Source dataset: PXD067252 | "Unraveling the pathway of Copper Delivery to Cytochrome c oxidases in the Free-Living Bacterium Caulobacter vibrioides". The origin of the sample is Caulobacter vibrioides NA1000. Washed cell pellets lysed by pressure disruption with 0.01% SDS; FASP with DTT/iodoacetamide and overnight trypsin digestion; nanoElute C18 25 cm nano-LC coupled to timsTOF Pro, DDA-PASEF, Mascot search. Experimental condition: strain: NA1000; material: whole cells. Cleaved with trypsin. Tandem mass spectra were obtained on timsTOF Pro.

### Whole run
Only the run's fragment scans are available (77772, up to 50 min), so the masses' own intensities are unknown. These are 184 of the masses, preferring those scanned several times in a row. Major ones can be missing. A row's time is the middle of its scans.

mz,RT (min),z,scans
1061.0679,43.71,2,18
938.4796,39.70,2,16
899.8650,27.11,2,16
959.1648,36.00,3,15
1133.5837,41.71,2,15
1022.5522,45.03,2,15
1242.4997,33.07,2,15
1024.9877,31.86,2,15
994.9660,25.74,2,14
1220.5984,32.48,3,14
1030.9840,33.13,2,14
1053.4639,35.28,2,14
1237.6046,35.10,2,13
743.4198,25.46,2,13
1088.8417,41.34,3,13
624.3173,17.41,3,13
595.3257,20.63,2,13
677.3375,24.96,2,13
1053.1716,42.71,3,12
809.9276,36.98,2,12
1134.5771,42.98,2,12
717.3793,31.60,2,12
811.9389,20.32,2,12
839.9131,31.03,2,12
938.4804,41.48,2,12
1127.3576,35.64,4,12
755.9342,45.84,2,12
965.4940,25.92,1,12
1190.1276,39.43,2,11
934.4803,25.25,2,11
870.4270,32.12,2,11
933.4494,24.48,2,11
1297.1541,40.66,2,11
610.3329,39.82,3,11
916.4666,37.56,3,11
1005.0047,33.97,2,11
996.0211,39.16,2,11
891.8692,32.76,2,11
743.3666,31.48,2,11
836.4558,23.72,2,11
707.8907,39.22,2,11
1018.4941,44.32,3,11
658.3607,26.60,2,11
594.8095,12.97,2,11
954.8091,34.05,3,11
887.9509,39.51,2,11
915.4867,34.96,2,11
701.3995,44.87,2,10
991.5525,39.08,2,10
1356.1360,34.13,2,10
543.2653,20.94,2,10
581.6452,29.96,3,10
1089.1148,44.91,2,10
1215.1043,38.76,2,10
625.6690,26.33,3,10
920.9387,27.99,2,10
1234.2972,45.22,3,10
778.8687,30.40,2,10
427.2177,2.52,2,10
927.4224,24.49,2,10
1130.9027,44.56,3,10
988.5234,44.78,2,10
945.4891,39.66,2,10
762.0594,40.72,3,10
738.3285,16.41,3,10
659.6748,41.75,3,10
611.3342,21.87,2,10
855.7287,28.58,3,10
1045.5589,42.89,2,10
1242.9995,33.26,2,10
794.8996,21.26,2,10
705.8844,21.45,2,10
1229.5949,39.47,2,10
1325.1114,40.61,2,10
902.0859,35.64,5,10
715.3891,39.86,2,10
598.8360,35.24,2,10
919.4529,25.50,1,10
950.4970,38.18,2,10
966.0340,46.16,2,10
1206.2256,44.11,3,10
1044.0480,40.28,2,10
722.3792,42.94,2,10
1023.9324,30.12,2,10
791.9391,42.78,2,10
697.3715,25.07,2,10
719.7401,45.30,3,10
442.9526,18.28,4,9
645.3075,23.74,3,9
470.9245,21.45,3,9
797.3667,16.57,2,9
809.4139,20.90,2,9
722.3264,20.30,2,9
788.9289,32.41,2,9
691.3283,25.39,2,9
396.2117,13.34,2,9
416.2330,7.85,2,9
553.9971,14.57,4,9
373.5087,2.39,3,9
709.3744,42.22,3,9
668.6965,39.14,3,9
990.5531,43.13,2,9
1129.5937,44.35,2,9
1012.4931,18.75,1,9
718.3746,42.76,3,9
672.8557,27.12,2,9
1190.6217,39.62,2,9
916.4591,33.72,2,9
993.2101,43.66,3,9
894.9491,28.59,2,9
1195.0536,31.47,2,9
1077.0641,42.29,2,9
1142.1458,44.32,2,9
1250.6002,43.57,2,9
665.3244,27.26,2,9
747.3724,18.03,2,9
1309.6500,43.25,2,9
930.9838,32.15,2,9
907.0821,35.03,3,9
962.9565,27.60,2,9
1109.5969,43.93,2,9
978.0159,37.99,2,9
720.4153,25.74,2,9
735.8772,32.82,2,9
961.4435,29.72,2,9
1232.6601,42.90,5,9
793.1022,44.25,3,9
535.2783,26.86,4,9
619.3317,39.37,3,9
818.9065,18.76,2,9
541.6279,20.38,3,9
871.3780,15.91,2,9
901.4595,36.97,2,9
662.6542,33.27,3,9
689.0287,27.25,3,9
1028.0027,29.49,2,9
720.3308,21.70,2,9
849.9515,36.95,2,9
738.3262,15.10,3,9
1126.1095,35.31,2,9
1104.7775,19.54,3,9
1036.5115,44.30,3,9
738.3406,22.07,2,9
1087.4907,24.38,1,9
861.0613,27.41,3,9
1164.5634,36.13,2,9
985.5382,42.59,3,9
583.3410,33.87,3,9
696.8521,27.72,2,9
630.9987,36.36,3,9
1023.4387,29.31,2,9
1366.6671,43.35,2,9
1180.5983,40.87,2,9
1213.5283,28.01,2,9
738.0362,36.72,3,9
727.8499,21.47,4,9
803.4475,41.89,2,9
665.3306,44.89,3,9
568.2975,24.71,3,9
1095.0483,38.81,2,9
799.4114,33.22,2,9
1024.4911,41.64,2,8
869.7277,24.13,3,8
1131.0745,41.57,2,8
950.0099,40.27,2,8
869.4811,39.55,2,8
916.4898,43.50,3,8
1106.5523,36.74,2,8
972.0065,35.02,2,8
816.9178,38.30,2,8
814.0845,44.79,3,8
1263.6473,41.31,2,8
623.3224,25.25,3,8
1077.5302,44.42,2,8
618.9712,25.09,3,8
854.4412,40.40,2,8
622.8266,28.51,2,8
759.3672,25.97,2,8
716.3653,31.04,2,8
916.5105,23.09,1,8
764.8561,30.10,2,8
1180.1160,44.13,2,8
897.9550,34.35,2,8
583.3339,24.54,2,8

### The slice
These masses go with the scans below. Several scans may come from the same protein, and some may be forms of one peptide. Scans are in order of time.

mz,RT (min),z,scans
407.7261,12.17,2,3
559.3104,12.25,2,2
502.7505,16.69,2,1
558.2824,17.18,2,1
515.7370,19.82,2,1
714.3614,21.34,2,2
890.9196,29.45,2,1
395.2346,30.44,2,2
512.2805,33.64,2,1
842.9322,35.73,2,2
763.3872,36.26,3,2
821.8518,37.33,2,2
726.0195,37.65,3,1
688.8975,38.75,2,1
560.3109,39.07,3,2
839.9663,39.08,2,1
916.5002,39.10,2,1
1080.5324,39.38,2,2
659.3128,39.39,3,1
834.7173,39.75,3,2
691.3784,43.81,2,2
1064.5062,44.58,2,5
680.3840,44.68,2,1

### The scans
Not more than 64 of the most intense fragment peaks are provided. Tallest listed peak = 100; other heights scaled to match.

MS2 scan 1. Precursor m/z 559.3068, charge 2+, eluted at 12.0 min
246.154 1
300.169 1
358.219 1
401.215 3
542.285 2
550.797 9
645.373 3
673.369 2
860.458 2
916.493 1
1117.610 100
Best match: RTQSSLQAAR (99%)
From: Pentapeptide repeat protein (CCNA_02342, A0A0H3CBU5)
Ion assignments: 246.154 y2+ | 300.169 y3-NH3+ | 358.219 a3+ | 401.215 b7++ | 550.797 precursor-NH3++ | 645.373 y6+ | 673.369 b6+ | 860.458 y8+ | 1117.610 precursor+

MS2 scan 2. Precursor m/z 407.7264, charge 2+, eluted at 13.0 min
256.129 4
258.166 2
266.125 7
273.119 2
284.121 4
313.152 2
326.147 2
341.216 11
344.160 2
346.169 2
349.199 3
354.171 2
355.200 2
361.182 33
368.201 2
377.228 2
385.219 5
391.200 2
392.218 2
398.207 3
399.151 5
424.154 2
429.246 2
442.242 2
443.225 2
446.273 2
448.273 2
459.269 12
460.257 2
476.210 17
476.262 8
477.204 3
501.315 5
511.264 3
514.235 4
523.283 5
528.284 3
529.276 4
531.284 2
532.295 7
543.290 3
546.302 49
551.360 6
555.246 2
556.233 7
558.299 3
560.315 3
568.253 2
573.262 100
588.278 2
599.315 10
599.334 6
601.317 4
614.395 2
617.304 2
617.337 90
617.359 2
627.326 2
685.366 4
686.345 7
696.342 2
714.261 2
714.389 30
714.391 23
Best match: KLPDADR (99%)
From: Spx/MgsR-related protein (CCNA_01714, A0A0H3CA40)
Ion assignments: 273.119 y2-NH3+ | 344.160 y3-NH3+ | 361.182 y3+ | 399.151 internal PDAD | 476.210 y4+ | 555.246 y5-H2O+ | 556.233 y5-NH3+ | 573.262 y5+ | 686.345 y6+
Apparently also in the isolation window: VPASGQVR (2+, m/z 407.23): 355.200 b4+ | 459.269 y4+ | 546.302 y5+ | 617.337 y6+ | 714.389 y7+

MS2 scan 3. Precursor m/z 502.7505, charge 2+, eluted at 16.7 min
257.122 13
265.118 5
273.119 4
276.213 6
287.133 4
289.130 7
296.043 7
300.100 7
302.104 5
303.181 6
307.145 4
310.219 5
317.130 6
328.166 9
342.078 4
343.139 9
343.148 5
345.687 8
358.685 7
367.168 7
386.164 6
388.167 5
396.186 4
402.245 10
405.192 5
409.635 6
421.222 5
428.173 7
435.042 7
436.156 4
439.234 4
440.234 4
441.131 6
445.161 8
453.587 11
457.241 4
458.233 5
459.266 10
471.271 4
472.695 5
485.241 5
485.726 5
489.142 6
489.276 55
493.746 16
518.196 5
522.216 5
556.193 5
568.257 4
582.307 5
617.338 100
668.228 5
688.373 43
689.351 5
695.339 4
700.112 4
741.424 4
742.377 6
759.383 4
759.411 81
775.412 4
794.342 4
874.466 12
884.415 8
Best match: MNAAQSVAGR (99%)
From: Pentapeptide repeat protein (CCNA_02342, A0A0H3CBU5)
Ion assignments: 257.122 internal NAA | 287.133 internal AQS | 289.130 a3+ | 300.100 b3-NH3+ | 303.181 y3+ | 317.130 b3+ | 388.167 b4+ | 402.245 y4+ | 471.271 y5-H2O+ | 489.276 y5+ | 493.746 precursor-H2O++ | 617.338 y6+ | 688.373 y7+ | 742.377 y8-NH3+ | 759.411 y8+

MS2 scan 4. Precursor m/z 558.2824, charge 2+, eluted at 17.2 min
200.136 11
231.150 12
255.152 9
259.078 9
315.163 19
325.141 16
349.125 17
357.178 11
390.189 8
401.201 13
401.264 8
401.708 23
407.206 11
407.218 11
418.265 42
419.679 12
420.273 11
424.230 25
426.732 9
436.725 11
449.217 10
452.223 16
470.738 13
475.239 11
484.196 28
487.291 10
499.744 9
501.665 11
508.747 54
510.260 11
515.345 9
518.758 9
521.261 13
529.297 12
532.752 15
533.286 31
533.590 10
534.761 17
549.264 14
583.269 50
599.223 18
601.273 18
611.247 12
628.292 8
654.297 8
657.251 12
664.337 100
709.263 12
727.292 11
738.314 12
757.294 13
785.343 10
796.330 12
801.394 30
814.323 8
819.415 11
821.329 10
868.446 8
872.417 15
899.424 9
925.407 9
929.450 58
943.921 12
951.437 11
Best match: VSGAHMN(+0.98)GTLK (98%)
From: Pentapeptide repeat protein (CCNA_02342, A0A0H3CBU5)
Ion assignments: 315.163 b4+ | 401.201 y7++ | 418.265 y4+ | 419.679 b9-H2O++ | 424.230 a5+ | 436.725 y8++ | 452.223 b5+ | 499.744 y10-H2O++ | 508.747 y10++ | 533.286 y5+ | 549.264 precursor-H2O++ | 583.269 b6+ | 664.337 y6+ | 801.394 y7+ | 872.417 y8+ | 929.450 y9+ | 951.437 b10-H2O+

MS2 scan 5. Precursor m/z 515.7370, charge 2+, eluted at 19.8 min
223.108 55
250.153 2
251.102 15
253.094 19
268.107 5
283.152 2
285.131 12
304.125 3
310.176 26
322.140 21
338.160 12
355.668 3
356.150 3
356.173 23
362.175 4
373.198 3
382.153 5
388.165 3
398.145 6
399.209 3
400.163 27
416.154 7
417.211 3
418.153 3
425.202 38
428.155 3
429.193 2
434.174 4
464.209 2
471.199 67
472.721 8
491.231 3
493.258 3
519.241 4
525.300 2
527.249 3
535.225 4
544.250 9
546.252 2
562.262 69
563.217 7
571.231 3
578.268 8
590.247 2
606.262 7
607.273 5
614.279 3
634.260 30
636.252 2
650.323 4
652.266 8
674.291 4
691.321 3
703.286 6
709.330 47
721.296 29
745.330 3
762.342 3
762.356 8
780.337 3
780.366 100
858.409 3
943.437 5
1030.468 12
Best match: SYAFHDYK (99%)
From: Spx/MgsR-related protein (CCNA_01714, A0A0H3CA40)
Ion assignments: 223.108 a2+ | 251.102 b2+ | 253.094 internal HD | 310.176 y2+ | 322.140 b3+ | 356.173 internal AFH | 400.163 internal FHD | 416.154 internal HDY | 425.202 y3+ | 471.199 internal AFHD | 544.250 y4-H2O+ | 562.262 y4+ | 578.268 a5+ | 606.262 b5+ | 691.321 y5-H2O+ | 703.286 b6-H2O+ | 709.330 y5+ | 721.296 b6+ | 762.356 y6-H2O+ | 780.366 y6+ | 943.437 y7+ | 1030.468 precursor+

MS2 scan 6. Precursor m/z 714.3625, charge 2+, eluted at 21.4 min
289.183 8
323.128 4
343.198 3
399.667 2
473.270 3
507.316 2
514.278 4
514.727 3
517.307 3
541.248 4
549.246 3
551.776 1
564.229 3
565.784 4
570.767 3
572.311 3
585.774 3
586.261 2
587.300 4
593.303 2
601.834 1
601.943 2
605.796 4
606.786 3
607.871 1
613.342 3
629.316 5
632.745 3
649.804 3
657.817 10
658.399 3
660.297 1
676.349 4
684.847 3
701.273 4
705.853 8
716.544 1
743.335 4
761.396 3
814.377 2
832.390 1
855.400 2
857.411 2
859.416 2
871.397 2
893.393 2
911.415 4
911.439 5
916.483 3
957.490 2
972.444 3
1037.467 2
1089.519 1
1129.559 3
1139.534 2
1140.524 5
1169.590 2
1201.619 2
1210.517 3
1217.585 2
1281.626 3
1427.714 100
Best match: LPDADRQDLDAAK (99%)
From: Spx/MgsR-related protein (CCNA_01714, A0A0H3CA40)
Ion assignments: 289.183 y3+ | 517.307 y5+ | 551.776 y10++ | 605.796 b11++ | 657.817 y12++ | 705.853 precursor-NH3++ | 893.393 b8-H2O+ | 911.415 b8+ | 916.483 y8+ | 1139.534 b10+ | 1217.585 y11+ | 1281.626 b12+ | 1427.714 precursor+

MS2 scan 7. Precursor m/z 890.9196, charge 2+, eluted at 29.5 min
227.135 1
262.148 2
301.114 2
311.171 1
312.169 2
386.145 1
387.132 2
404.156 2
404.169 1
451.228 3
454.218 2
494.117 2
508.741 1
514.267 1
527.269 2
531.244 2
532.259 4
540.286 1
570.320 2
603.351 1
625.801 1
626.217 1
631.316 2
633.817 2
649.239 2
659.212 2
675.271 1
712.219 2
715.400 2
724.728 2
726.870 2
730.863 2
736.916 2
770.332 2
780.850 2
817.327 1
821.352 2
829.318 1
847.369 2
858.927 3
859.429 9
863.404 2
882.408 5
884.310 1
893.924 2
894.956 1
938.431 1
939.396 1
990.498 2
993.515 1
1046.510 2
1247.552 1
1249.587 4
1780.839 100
Best match: M(+15.99)GAQKPLTFGPDEMSR (90%)
From: Phosphomannomutase/phosphoglucomutase (CCNA_02347, A0A0H3CAF5)
Ion assignments: 262.148 y2+ | 386.145 b4-H2O+ | 387.132 b4-NH3+ | 404.156 b4+ | 532.259 b5+ | 882.408 precursor-NH3++ | 990.498 b9+ | 1249.587 y11+

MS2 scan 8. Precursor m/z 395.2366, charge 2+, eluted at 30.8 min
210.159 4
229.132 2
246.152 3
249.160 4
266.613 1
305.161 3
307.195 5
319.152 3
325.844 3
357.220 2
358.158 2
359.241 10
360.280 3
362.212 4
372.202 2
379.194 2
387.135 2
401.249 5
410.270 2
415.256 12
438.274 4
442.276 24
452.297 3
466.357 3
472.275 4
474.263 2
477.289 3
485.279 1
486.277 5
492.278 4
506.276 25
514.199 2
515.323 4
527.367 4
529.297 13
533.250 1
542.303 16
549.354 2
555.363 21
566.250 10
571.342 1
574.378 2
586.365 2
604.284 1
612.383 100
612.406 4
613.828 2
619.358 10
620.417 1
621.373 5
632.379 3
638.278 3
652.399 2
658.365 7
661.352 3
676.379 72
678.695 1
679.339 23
Best match: IGLM(+15.99)LAR (99%)
From: Phosphomannomutase/phosphoglucomutase (CCNA_02347, A0A0H3CAF5)
Ion assignments: 229.132 y2-NH3+ | 246.152 y2+ | 359.241 y3+ | 442.276 y4-CH4SO+ | 506.276 y4+ | 555.363 y5-CH4SO+ | 612.383 y6-CH4SO+ | 619.358 y5+ | 676.379 y6+

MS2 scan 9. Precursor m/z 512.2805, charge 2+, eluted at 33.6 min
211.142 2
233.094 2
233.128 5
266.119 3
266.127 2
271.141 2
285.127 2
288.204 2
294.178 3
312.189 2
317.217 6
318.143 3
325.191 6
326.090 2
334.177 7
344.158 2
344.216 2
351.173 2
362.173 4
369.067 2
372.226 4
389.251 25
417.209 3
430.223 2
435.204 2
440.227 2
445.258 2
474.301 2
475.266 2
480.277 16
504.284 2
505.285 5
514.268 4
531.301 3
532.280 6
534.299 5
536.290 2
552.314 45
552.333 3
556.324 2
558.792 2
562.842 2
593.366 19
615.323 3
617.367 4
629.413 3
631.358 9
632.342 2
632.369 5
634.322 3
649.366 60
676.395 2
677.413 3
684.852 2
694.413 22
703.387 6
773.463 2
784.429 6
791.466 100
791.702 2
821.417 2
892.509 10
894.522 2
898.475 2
Best match: MTPTLYGIK (99%)
From: Spx/MgsR-related protein (CCNA_01714, A0A0H3CA40)
Ion assignments: 233.094 b2+ | 294.178 internal PTL-H2O | 312.189 internal PTL | 317.217 y3+ | 334.177 internal LYG | 480.277 y4+ | 593.366 y5+ | 676.395 y6-H2O+ | 694.413 y6+ | 773.463 y7-H2O+ | 791.466 y7+ | 892.509 y8+

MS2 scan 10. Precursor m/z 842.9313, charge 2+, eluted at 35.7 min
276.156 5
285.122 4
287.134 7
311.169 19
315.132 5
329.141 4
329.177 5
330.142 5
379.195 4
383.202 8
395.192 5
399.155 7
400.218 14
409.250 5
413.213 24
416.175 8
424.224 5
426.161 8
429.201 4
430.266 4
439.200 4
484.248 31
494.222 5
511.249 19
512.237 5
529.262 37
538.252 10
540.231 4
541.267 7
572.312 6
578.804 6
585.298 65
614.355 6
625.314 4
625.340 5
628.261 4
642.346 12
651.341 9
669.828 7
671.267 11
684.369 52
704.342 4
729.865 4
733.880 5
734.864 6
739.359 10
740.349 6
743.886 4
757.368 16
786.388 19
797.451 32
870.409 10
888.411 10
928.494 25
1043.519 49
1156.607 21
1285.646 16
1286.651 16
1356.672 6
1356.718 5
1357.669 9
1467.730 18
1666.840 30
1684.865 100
Best match: LSQAELDMIVTAHEK (99%)
From: Pentapeptide repeat protein (CCNA_02342, A0A0H3CBU5)
Ion assignments: 276.156 y2+ | 287.134 internal SQA | 311.169 b3-H2O+ | 329.177 b3+ | 400.218 b4+ | 413.213 y3+ | 416.175 internal SQAE | 484.248 y4+ | 511.249 b5-H2O+ | 512.237 b5-NH3+ | 529.262 b5+ | 578.804 y10++ | 585.298 y5+ | 625.314 b6-NH3+ | 642.346 b6+ | 669.828 y12-H2O++ | 684.369 y6+ | 739.359 b7-H2O+ | 740.349 b7-NH3+ | 757.368 b7+ | 786.388 y14++ | 797.451 y7+ | 870.409 b8-H2O+ | 888.411 b8+ | 928.494 y8+ | 1043.519 y9+ | 1156.607 y10+ | 1285.646 y11+ | 1286.651 y11+ iso1 | 1356.672 y12+ | 1357.669 y12+ iso1 | 1467.730 y13-NH3+ | 1684.865 precursor+

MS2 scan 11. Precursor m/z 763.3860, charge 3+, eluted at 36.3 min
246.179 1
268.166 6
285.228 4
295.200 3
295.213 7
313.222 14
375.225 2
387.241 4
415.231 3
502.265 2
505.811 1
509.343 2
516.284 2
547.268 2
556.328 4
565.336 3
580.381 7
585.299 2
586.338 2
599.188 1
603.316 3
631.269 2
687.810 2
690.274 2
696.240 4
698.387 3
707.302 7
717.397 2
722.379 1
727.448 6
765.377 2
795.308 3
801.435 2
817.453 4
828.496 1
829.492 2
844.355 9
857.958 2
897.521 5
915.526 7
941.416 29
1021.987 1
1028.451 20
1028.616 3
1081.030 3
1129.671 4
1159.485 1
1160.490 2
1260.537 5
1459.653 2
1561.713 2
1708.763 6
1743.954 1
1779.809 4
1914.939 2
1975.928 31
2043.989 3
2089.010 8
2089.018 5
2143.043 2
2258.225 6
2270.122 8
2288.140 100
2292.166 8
Best match: KALPVAFTSLTMSPHC(+57.02)GDEVK (99%)
From: Phosphomannomutase/phosphoglucomutase (CCNA_02347, A0A0H3CAF5)
Ion assignments: 246.179 y2+ | 268.166 internal PVA | 285.228 a3+ | 295.213 b3-H2O+ | 313.222 b3+ | 375.225 y3+ | 415.231 internal PVAF | 505.811 b10-H2O++ | 509.343 b5+ | 516.284 internal PVAFT | 547.268 y5+ | 556.328 b11-H2O++ | 565.336 b11++ | 580.381 b6+ | 603.316 internal PVAFTS | 690.274 y6-NH3+ | 696.240 internal PHC(+57.02)GDE | 707.302 y6+ | 727.448 b7+ | 828.496 b8+ | 844.355 y7+ | 897.521 b9-H2O+ | 915.526 b9+ | 941.416 y8+ | 1021.987 b19++ | 1028.451 y9+ | 1028.616 b10+ | 1129.671 b11+ | 1159.485 y10+ | 1160.490 y10+ iso1 | 1260.537 y11+ | 1561.713 y14+ | 1708.763 y15+ | 1779.809 y16+ | 1975.928 y18+ | 2089.010 y19+ | 2143.043 y20-NH3+ | 2288.140 precursor+

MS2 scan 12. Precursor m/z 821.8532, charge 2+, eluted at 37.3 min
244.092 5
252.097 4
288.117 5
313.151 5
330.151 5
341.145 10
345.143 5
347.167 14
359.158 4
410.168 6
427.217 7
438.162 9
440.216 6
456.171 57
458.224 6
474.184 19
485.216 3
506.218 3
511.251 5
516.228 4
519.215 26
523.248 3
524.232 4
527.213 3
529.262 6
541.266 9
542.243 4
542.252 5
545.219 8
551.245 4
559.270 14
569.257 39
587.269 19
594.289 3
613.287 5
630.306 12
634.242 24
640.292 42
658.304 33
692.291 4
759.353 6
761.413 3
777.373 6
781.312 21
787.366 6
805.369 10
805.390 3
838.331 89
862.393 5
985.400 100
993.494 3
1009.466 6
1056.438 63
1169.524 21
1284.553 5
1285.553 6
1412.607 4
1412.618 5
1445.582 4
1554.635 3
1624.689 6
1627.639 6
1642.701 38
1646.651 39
Best match: ETGADLAFGFDGDGDR (99%)
From: Phosphomannomutase/phosphoglucomutase (CCNA_02347, A0A0H3CAF5)
Ion assignments: 244.092 internal GAD | 288.117 b3+ | 341.145 b4-H2O+ | 345.143 internal TGAD | 347.167 y3+ | 359.158 b4+ | 456.171 b5-H2O+ | 474.184 b5+ | 519.215 y5+ | 559.270 a6+ | 569.257 b6-H2O+ | 587.269 b6+ | 630.306 a7+ | 634.242 y6+ | 640.292 b7-H2O+ | 658.304 b7+ | 777.373 a8+ | 781.312 y7+ | 787.366 b8-H2O+ | 805.369 b8+ | 838.331 y8+ | 862.393 b9+ | 985.400 y9+ | 1009.466 b10+ | 1056.438 y10+ | 1169.524 y11+ | 1284.553 y12+ | 1285.553 y12+ iso1 | 1412.607 y14+ | 1642.701 precursor+

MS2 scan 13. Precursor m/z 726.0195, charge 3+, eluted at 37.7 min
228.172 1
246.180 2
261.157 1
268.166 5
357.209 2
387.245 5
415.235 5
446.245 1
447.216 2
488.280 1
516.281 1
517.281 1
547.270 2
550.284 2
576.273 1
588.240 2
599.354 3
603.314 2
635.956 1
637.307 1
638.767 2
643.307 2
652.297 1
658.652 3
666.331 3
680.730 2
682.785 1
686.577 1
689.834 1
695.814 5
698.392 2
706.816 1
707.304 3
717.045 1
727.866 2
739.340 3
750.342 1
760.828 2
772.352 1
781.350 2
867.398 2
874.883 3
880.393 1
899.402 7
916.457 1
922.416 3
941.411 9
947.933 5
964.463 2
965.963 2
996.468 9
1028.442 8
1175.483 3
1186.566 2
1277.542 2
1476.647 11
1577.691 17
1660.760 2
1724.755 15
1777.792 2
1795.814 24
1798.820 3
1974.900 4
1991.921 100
Relative to scan 11, this peptide measures about 112.10 Da lighter. Shared peaks include that scan's y2+, y5+, y6+, y8+ and y9+.
Best match: ALPVAFTSLTM(+15.99)SPHC(+57.02)GDEVK (99%)
From: Phosphomannomutase/phosphoglucomutase (CCNA_02347, A0A0H3CAF5)
Ion assignments: 228.172 y2-H2O+ | 246.180 y2+ | 268.166 internal PVA | 357.209 y3-H2O+ | 415.235 internal PVAF | 516.281 internal PVAFT | 547.270 y5+ | 588.240 y10++ | 599.354 b6+ | 603.314 internal PVAFTS | 638.767 y11++ | 707.304 y6+ | 941.411 y8+ | 947.933 y17++ | 964.463 y18-CH4SO++ | 996.468 y18++ | 1028.442 y9+ | 1175.483 y10+ | 1476.647 y13+ | 1577.691 y14+ | 1660.760 y15-CH4SO+ | 1724.755 y15+ | 1777.792 y16-H2O+ | 1795.814 y16+ | 1974.900 y18-NH3+ | 1991.921 y18+

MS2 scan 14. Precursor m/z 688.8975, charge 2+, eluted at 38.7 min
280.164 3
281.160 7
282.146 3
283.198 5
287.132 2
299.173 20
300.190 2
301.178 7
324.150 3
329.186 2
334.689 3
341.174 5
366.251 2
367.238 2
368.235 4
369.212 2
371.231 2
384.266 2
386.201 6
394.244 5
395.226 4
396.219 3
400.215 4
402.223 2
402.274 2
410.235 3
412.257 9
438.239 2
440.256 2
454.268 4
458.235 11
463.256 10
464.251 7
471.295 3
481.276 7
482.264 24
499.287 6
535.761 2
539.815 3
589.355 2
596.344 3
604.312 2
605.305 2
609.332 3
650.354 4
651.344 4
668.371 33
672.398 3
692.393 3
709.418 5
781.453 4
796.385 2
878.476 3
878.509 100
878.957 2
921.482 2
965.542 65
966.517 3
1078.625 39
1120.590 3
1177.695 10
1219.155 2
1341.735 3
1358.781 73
Best match: QAVLSPLPLGPER (99%)
From: Pentapeptide repeat protein (CCNA_02342, A0A0H3CBU5)
Ion assignments: 281.160 b3-H2O+ | 282.146 b3-NH3+ | 287.132 y2-NH3+ | 299.173 b3+ | 300.190 internal VLS | 334.689 y6++ | 371.231 internal AVLS | 394.244 b4-H2O+ | 395.226 b4-NH3+ | 412.257 b4+ | 458.235 y4+ | 471.295 a5+ | 481.276 b5-H2O+ | 482.264 b5-NH3+ | 499.287 b5+ | 539.815 y10++ | 589.355 y11++ | 596.344 b6+ | 650.354 y6-H2O+ | 651.344 y6-NH3+ | 668.371 y6+ | 692.393 b7-NH3+ | 709.418 b7+ | 781.453 y7+ | 878.509 y8+ | 965.542 y9+ | 1078.625 y10+ | 1177.695 y11+

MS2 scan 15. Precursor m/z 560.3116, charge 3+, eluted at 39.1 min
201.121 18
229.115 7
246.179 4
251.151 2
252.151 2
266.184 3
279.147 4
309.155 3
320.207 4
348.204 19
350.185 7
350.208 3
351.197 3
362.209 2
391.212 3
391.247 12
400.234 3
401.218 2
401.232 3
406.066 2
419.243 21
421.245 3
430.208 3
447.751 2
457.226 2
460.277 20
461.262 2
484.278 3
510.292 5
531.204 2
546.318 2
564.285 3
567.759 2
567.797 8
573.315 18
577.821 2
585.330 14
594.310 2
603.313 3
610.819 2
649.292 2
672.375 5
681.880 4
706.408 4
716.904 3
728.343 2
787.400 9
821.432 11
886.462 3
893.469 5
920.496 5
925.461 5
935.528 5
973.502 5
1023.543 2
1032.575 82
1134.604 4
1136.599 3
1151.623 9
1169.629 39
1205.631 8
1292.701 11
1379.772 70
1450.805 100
Best match: DLAPLHPGATFVVDVK (99%)
From: Phosphomannomutase/phosphoglucomutase (CCNA_02347, A0A0H3CAF5)
Ion assignments: 201.121 a2+ | 229.115 b2+ | 246.179 y2+ | 251.151 internal LH | 348.204 internal PLH | 401.218 b8++ | 419.243 internal APLH | 460.277 y4+ | 510.292 b5+ | 573.315 internal PLHPGA | 585.330 y11++ | 681.880 y13-NH3++ | 706.408 y6+ | 716.904 y14-H2O++ | 935.528 y9+ | 973.502 b10+ | 1032.575 y10+ | 1151.623 y11-H2O+ | 1169.629 y11+ | 1379.772 y13+ | 1450.805 y14+

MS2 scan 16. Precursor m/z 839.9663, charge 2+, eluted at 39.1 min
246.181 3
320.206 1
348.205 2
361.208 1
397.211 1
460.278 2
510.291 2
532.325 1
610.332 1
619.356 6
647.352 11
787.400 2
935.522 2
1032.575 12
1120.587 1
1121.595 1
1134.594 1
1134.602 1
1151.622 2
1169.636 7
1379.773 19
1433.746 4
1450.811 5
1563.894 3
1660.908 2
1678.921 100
The same neutral mass as scan 15, in a different charge state and at about the same time. The peaks in common include scan 15's b5+, y2+, y4+, y9+, y10+, y11+, y13+ and y14+.
Best match: DLAPLHPGATFVVDVK (99%)
From: Phosphomannomutase/phosphoglucomutase (CCNA_02347, A0A0H3CAF5)
Ion assignments: 246.181 y2+ | 348.205 internal PLH | 361.208 y3+ | 397.211 b4+ | 460.278 y4+ | 510.291 b5+ | 610.332 b12++ | 619.356 a6+ | 647.352 b6+ | 935.522 y9+ | 1032.575 y10+ | 1120.587 b11+ | 1121.595 b11+ iso1 | 1151.622 y11-H2O+ | 1169.636 y11+ | 1379.773 y13+ | 1433.746 b14+ | 1450.811 y14+ | 1563.894 y15+ | 1678.921 precursor+

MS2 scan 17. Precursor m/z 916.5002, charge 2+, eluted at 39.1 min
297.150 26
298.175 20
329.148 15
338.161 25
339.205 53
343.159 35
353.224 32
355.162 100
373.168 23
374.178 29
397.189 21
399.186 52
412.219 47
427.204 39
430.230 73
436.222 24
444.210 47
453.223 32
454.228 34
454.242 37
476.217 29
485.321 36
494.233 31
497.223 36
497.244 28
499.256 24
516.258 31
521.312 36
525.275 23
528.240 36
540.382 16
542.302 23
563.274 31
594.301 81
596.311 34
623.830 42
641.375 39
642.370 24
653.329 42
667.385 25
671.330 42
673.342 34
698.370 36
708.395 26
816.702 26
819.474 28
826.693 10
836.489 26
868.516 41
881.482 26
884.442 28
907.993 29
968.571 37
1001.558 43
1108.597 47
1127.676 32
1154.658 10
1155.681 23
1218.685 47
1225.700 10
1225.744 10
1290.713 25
Best match: VGDTVAAGQTLLIVEAM(+15.99)K (90%)
From: Biotin carboxyl carrier protein of acetyl-CoA carboxylase (CCNA_01960, A0A0H3C9I8)
Ion assignments: 355.162 b4-H2O+ | 373.168 b4+ | 430.230 y4-CH4SO+ | 454.228 b5-H2O+ | 476.217 y4-H2O+ | 494.233 y4+ | 525.275 b6-H2O+ | 596.311 b7-H2O+ | 653.329 b8-H2O+ | 671.330 b8+ | 819.474 y7+ | 907.993 precursor-NH3++ | 1108.597 b12-H2O+ | 1218.685 y11+

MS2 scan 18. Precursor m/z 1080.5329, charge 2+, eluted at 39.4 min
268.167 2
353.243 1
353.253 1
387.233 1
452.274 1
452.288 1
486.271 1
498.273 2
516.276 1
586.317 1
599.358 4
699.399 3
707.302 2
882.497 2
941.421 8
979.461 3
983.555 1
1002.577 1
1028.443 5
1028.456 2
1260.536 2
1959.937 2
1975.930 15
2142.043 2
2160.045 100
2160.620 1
Compared with scan 13, the neutral mass is about 15.99 Da lighter. Shared peaks include that scan's b6+, y6+, y8+ and y9+. Moved by the same mass: that scan's y18+ to 1975.930.
Best match: ALPVAFTSLTMSPHC(+57.02)GDEVK (90%)
From: Phosphomannomutase/phosphoglucomutase (CCNA_02347, A0A0H3CAF5)
Ion assignments: 268.167 internal PVA | 452.288 b5+ | 599.358 b6+ | 707.302 y6+ | 882.497 b9-H2O+ | 941.421 y8+ | 979.461 y18-H2O++ | 983.555 b10-H2O+ | 1028.443 y9+ | 1260.536 y11+ | 1975.930 y18+ | 2160.045 precursor+

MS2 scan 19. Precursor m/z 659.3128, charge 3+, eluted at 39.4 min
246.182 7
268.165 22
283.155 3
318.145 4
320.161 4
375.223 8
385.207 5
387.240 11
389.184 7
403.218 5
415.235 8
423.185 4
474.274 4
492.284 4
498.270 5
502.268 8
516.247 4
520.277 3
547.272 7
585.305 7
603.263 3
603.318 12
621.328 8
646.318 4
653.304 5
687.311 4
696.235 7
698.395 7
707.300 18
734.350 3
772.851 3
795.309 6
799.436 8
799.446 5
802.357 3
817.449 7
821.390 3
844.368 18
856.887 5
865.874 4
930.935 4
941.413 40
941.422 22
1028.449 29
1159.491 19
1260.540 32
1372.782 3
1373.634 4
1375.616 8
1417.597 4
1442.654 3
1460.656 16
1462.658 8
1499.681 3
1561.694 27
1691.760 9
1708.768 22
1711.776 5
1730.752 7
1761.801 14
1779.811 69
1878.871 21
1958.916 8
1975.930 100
Compared with scan 18, the neutral mass is about 184.13 Da lighter. Shared peaks include that scan's y6+, y8+, y9+ and y11+.
Best match: PVAFTSLTMSPHC(+57.02)GDEVK (99%)
From: Phosphomannomutase/phosphoglucomutase (CCNA_02347, A0A0H3CAF5)
Ion assignments: 246.182 y2+ | 268.165 b3+ | 320.161 internal AFT | 375.223 y3+ | 387.240 a4+ | 403.218 internal TSLT | 415.235 b4+ | 498.270 b5-H2O+ | 547.272 y5+ | 585.305 b6-H2O+ | 603.318 b6+ | 653.304 precursor-H2O+++ | 687.311 y12++ | 698.395 b7-H2O+ | 707.300 y6+ | 772.851 y14-NH3++ | 799.436 b8-H2O+ | 817.449 b8+ | 844.368 y7+ | 856.887 b16-H2O++ | 865.874 b16++ | 930.935 y17-H2O++ | 941.413 y8+ | 1028.449 y9+ | 1159.491 y10+ | 1260.540 y11+ | 1373.634 y12+ | 1442.654 y13-H2O+ | 1460.656 y13+ | 1561.694 y14+ | 1691.760 y15-NH3+ | 1708.768 y15+ | 1730.752 b16+ | 1761.801 y16-H2O+ | 1779.811 y16+ | 1878.871 y17+ | 1975.930 precursor+

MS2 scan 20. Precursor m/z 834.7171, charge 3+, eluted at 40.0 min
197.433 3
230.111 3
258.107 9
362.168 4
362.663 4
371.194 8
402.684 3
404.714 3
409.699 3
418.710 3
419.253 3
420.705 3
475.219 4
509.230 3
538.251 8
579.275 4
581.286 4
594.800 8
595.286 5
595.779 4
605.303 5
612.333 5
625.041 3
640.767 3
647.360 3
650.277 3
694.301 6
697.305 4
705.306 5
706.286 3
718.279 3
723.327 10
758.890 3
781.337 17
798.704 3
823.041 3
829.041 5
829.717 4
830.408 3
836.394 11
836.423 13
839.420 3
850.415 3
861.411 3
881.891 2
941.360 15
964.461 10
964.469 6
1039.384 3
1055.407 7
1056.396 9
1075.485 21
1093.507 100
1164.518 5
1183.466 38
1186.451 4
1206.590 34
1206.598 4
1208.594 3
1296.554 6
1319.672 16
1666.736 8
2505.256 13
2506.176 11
Best match: no peptide assigned

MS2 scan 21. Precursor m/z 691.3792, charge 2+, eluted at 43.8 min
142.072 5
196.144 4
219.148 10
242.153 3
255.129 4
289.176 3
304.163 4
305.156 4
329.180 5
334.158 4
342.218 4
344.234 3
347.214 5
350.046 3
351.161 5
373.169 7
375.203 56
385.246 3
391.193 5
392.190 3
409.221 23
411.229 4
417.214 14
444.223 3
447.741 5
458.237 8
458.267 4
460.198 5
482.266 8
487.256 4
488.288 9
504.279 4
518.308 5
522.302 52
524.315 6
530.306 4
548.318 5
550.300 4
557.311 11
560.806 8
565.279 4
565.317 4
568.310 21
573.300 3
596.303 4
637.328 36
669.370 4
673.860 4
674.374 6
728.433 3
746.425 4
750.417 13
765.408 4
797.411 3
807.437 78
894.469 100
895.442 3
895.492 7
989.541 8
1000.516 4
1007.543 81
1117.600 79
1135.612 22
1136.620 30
Best match: FVQLSGLDLSFR (99%)
From: Pentapeptide repeat protein (CCNA_02342, A0A0H3CBU5)
Ion assignments: 219.148 a2+ | 305.156 y2-NH3+ | 329.180 internal QLS | 347.214 a3+ | 375.203 b3+ | 392.190 y3-NH3+ | 409.221 y3+ | 447.741 y8++ | 488.288 b4+ | 504.279 y9++ | 522.302 y4+ | 557.311 b5-H2O+ | 568.310 y10++ | 637.328 y5+ | 750.417 y6+ | 807.437 y7+ | 894.469 y8+ | 989.541 y9-H2O+ | 1007.543 y9+ | 1117.600 y10-H2O+ | 1135.612 y10+ | 1136.620 y10+ iso1

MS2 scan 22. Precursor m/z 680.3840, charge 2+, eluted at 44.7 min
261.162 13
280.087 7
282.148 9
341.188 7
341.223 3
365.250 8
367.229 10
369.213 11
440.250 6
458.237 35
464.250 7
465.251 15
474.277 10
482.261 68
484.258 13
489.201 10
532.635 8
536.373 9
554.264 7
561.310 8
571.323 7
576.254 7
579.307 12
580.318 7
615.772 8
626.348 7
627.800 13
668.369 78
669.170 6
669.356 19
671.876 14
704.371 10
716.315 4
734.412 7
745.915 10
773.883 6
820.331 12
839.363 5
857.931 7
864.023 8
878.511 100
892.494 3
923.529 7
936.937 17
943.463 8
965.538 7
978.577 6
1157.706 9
Compared with scan 14, the neutral mass is about 17.03 Da lighter. Recurring here: scan 14's y4+, y6+, y8+ and y9+. Shifted by that mass: scan 14's b3+ to 282.148, b5+ to 482.261, b6+ to 579.307.
Best match: (-17.03)-QAVLSPLPLGPER (99%)
From: Pentapeptide repeat protein (CCNA_02342, A0A0H3CBU5)
Ion assignments: 282.148 b3+ | 458.237 y4+ | 464.250 b5-H2O+ | 474.277 y9-H2O++ | 482.261 b5+ | 561.310 b6-H2O+ | 571.323 y5+ | 579.307 b6+ | 668.369 y6+ | 671.876 precursor-NH3++ | 878.511 y8+ | 965.538 y9+

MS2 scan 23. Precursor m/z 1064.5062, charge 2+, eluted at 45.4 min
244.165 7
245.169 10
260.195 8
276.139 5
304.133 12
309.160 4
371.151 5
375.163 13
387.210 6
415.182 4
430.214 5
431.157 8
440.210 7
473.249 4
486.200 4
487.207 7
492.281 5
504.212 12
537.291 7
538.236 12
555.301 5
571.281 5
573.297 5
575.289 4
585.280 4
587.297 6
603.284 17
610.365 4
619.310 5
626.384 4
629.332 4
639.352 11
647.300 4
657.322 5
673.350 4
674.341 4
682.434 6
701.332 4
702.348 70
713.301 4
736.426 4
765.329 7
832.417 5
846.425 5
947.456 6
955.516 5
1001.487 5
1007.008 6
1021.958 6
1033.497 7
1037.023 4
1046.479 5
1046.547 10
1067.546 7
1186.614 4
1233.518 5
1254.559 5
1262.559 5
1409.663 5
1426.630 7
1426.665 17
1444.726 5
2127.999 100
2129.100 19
Best match: M(+15.99)GVAEVVPMDTDLDFTFPK (90%)
From: Phosphomannomutase/phosphoglucomutase (CCNA_02347, A0A0H3CAF5)
Ion assignments: 244.165 y2+ | 276.139 a3+ | 304.133 b3+ | 440.210 b5-CH4SO+ | 486.200 b5-H2O+ | 492.281 y4+ | 504.212 b5+ | 575.289 a6+ | 603.284 b6+ | 639.352 y5+ | 702.348 b7+ | 1426.665 y12+ | 2127.999 precursor+

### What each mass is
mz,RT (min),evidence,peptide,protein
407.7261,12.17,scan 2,KLPDADR,Spx/MgsR-related protein (A0A0H3CA40)
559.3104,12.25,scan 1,RTQSSLQAAR,Pentapeptide repeat protein (A0A0H3CBU5)
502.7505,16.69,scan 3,MNAAQSVAGR,Pentapeptide repeat protein (A0A0H3CBU5)
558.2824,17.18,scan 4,VSGAHMN(+0.98)GTLK,Pentapeptide repeat protein (A0A0H3CBU5)
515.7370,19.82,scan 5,SYAFHDYK,Spx/MgsR-related protein (A0A0H3CA40)
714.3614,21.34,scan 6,LPDADRQDLDAAK,Spx/MgsR-related protein (A0A0H3CA40)
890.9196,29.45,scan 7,M(+15.99)GAQKPLTFGPDEMSR,Phosphomannomutase/phosphoglucomutase (A0A0H3CAF5)
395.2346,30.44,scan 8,IGLM(+15.99)LAR,Phosphomannomutase/phosphoglucomutase (A0A0H3CAF5)
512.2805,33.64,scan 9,MTPTLYGIK,Spx/MgsR-related protein (A0A0H3CA40)
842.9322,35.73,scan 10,LSQAELDMIVTAHEK,Pentapeptide repeat protein (A0A0H3CBU5)
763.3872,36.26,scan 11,KALPVAFTSLTMSPHC(+57.02)GDEVK,Phosphomannomutase/phosphoglucomutase (A0A0H3CAF5)
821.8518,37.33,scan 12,ETGADLAFGFDGDGDR,Phosphomannomutase/phosphoglucomutase (A0A0H3CAF5)
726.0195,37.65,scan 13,ALPVAFTSLTM(+15.99)SPHC(+57.02)GDEVK,Phosphomannomutase/phosphoglucomutase (A0A0H3CAF5)
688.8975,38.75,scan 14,QAVLSPLPLGPER,Pentapeptide repeat protein (A0A0H3CBU5)
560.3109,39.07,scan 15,DLAPLHPGATFVVDVK,Phosphomannomutase/phosphoglucomutase (A0A0H3CAF5)
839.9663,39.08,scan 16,DLAPLHPGATFVVDVK,Phosphomannomutase/phosphoglucomutase (A0A0H3CAF5)
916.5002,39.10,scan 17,VGDTVAAGQTLLIVEAM(+15.99)K,Biotin carboxyl carrier protein of acetyl-CoA carboxylase (A0A0H3C9I8)
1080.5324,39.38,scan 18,ALPVAFTSLTMSPHC(+57.02)GDEVK,Phosphomannomutase/phosphoglucomutase (A0A0H3CAF5)
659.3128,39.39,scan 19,PVAFTSLTMSPHC(+57.02)GDEVK,Phosphomannomutase/phosphoglucomutase (A0A0H3CAF5)
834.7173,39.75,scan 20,unknown,-
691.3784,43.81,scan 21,FVQLSGLDLSFR,Pentapeptide repeat protein (A0A0H3CBU5)
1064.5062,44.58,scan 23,M(+15.99)GVAEVVPMDTDLDFTFPK,Phosphomannomutase/phosphoglucomutase (A0A0H3CAF5)
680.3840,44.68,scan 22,(-17.03)-QAVLSPLPLGPER,Pentapeptide repeat protein (A0A0H3CBU5)

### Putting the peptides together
- Scans 1, 3, 4, 10, 14, 21 and 22: 6 peptides of Pentapeptide repeat protein (CCNA_02342, A0A0H3CBU5). These scans cover residues 1-10, 13-27, 42-53, 226-236 and 346-368 of its 421 residues.
- Scans 2, 5, 6 and 9: 4 peptides of Spx/MgsR-related protein (CCNA_01714, A0A0H3CA40). These scans cover residues 1-9, 27-34 and 65-78 of its 115 residues.
- Scans 7, 8, 11, 12, 13, 15, 16, 18, 19 and 23: 8 peptides of Phosphomannomutase/phosphoglucomutase (CCNA_02347, A0A0H3CAF5). These scans cover residues 132-147, 211-229, 249-264, 280-302 and 386-406 of its 498 residues.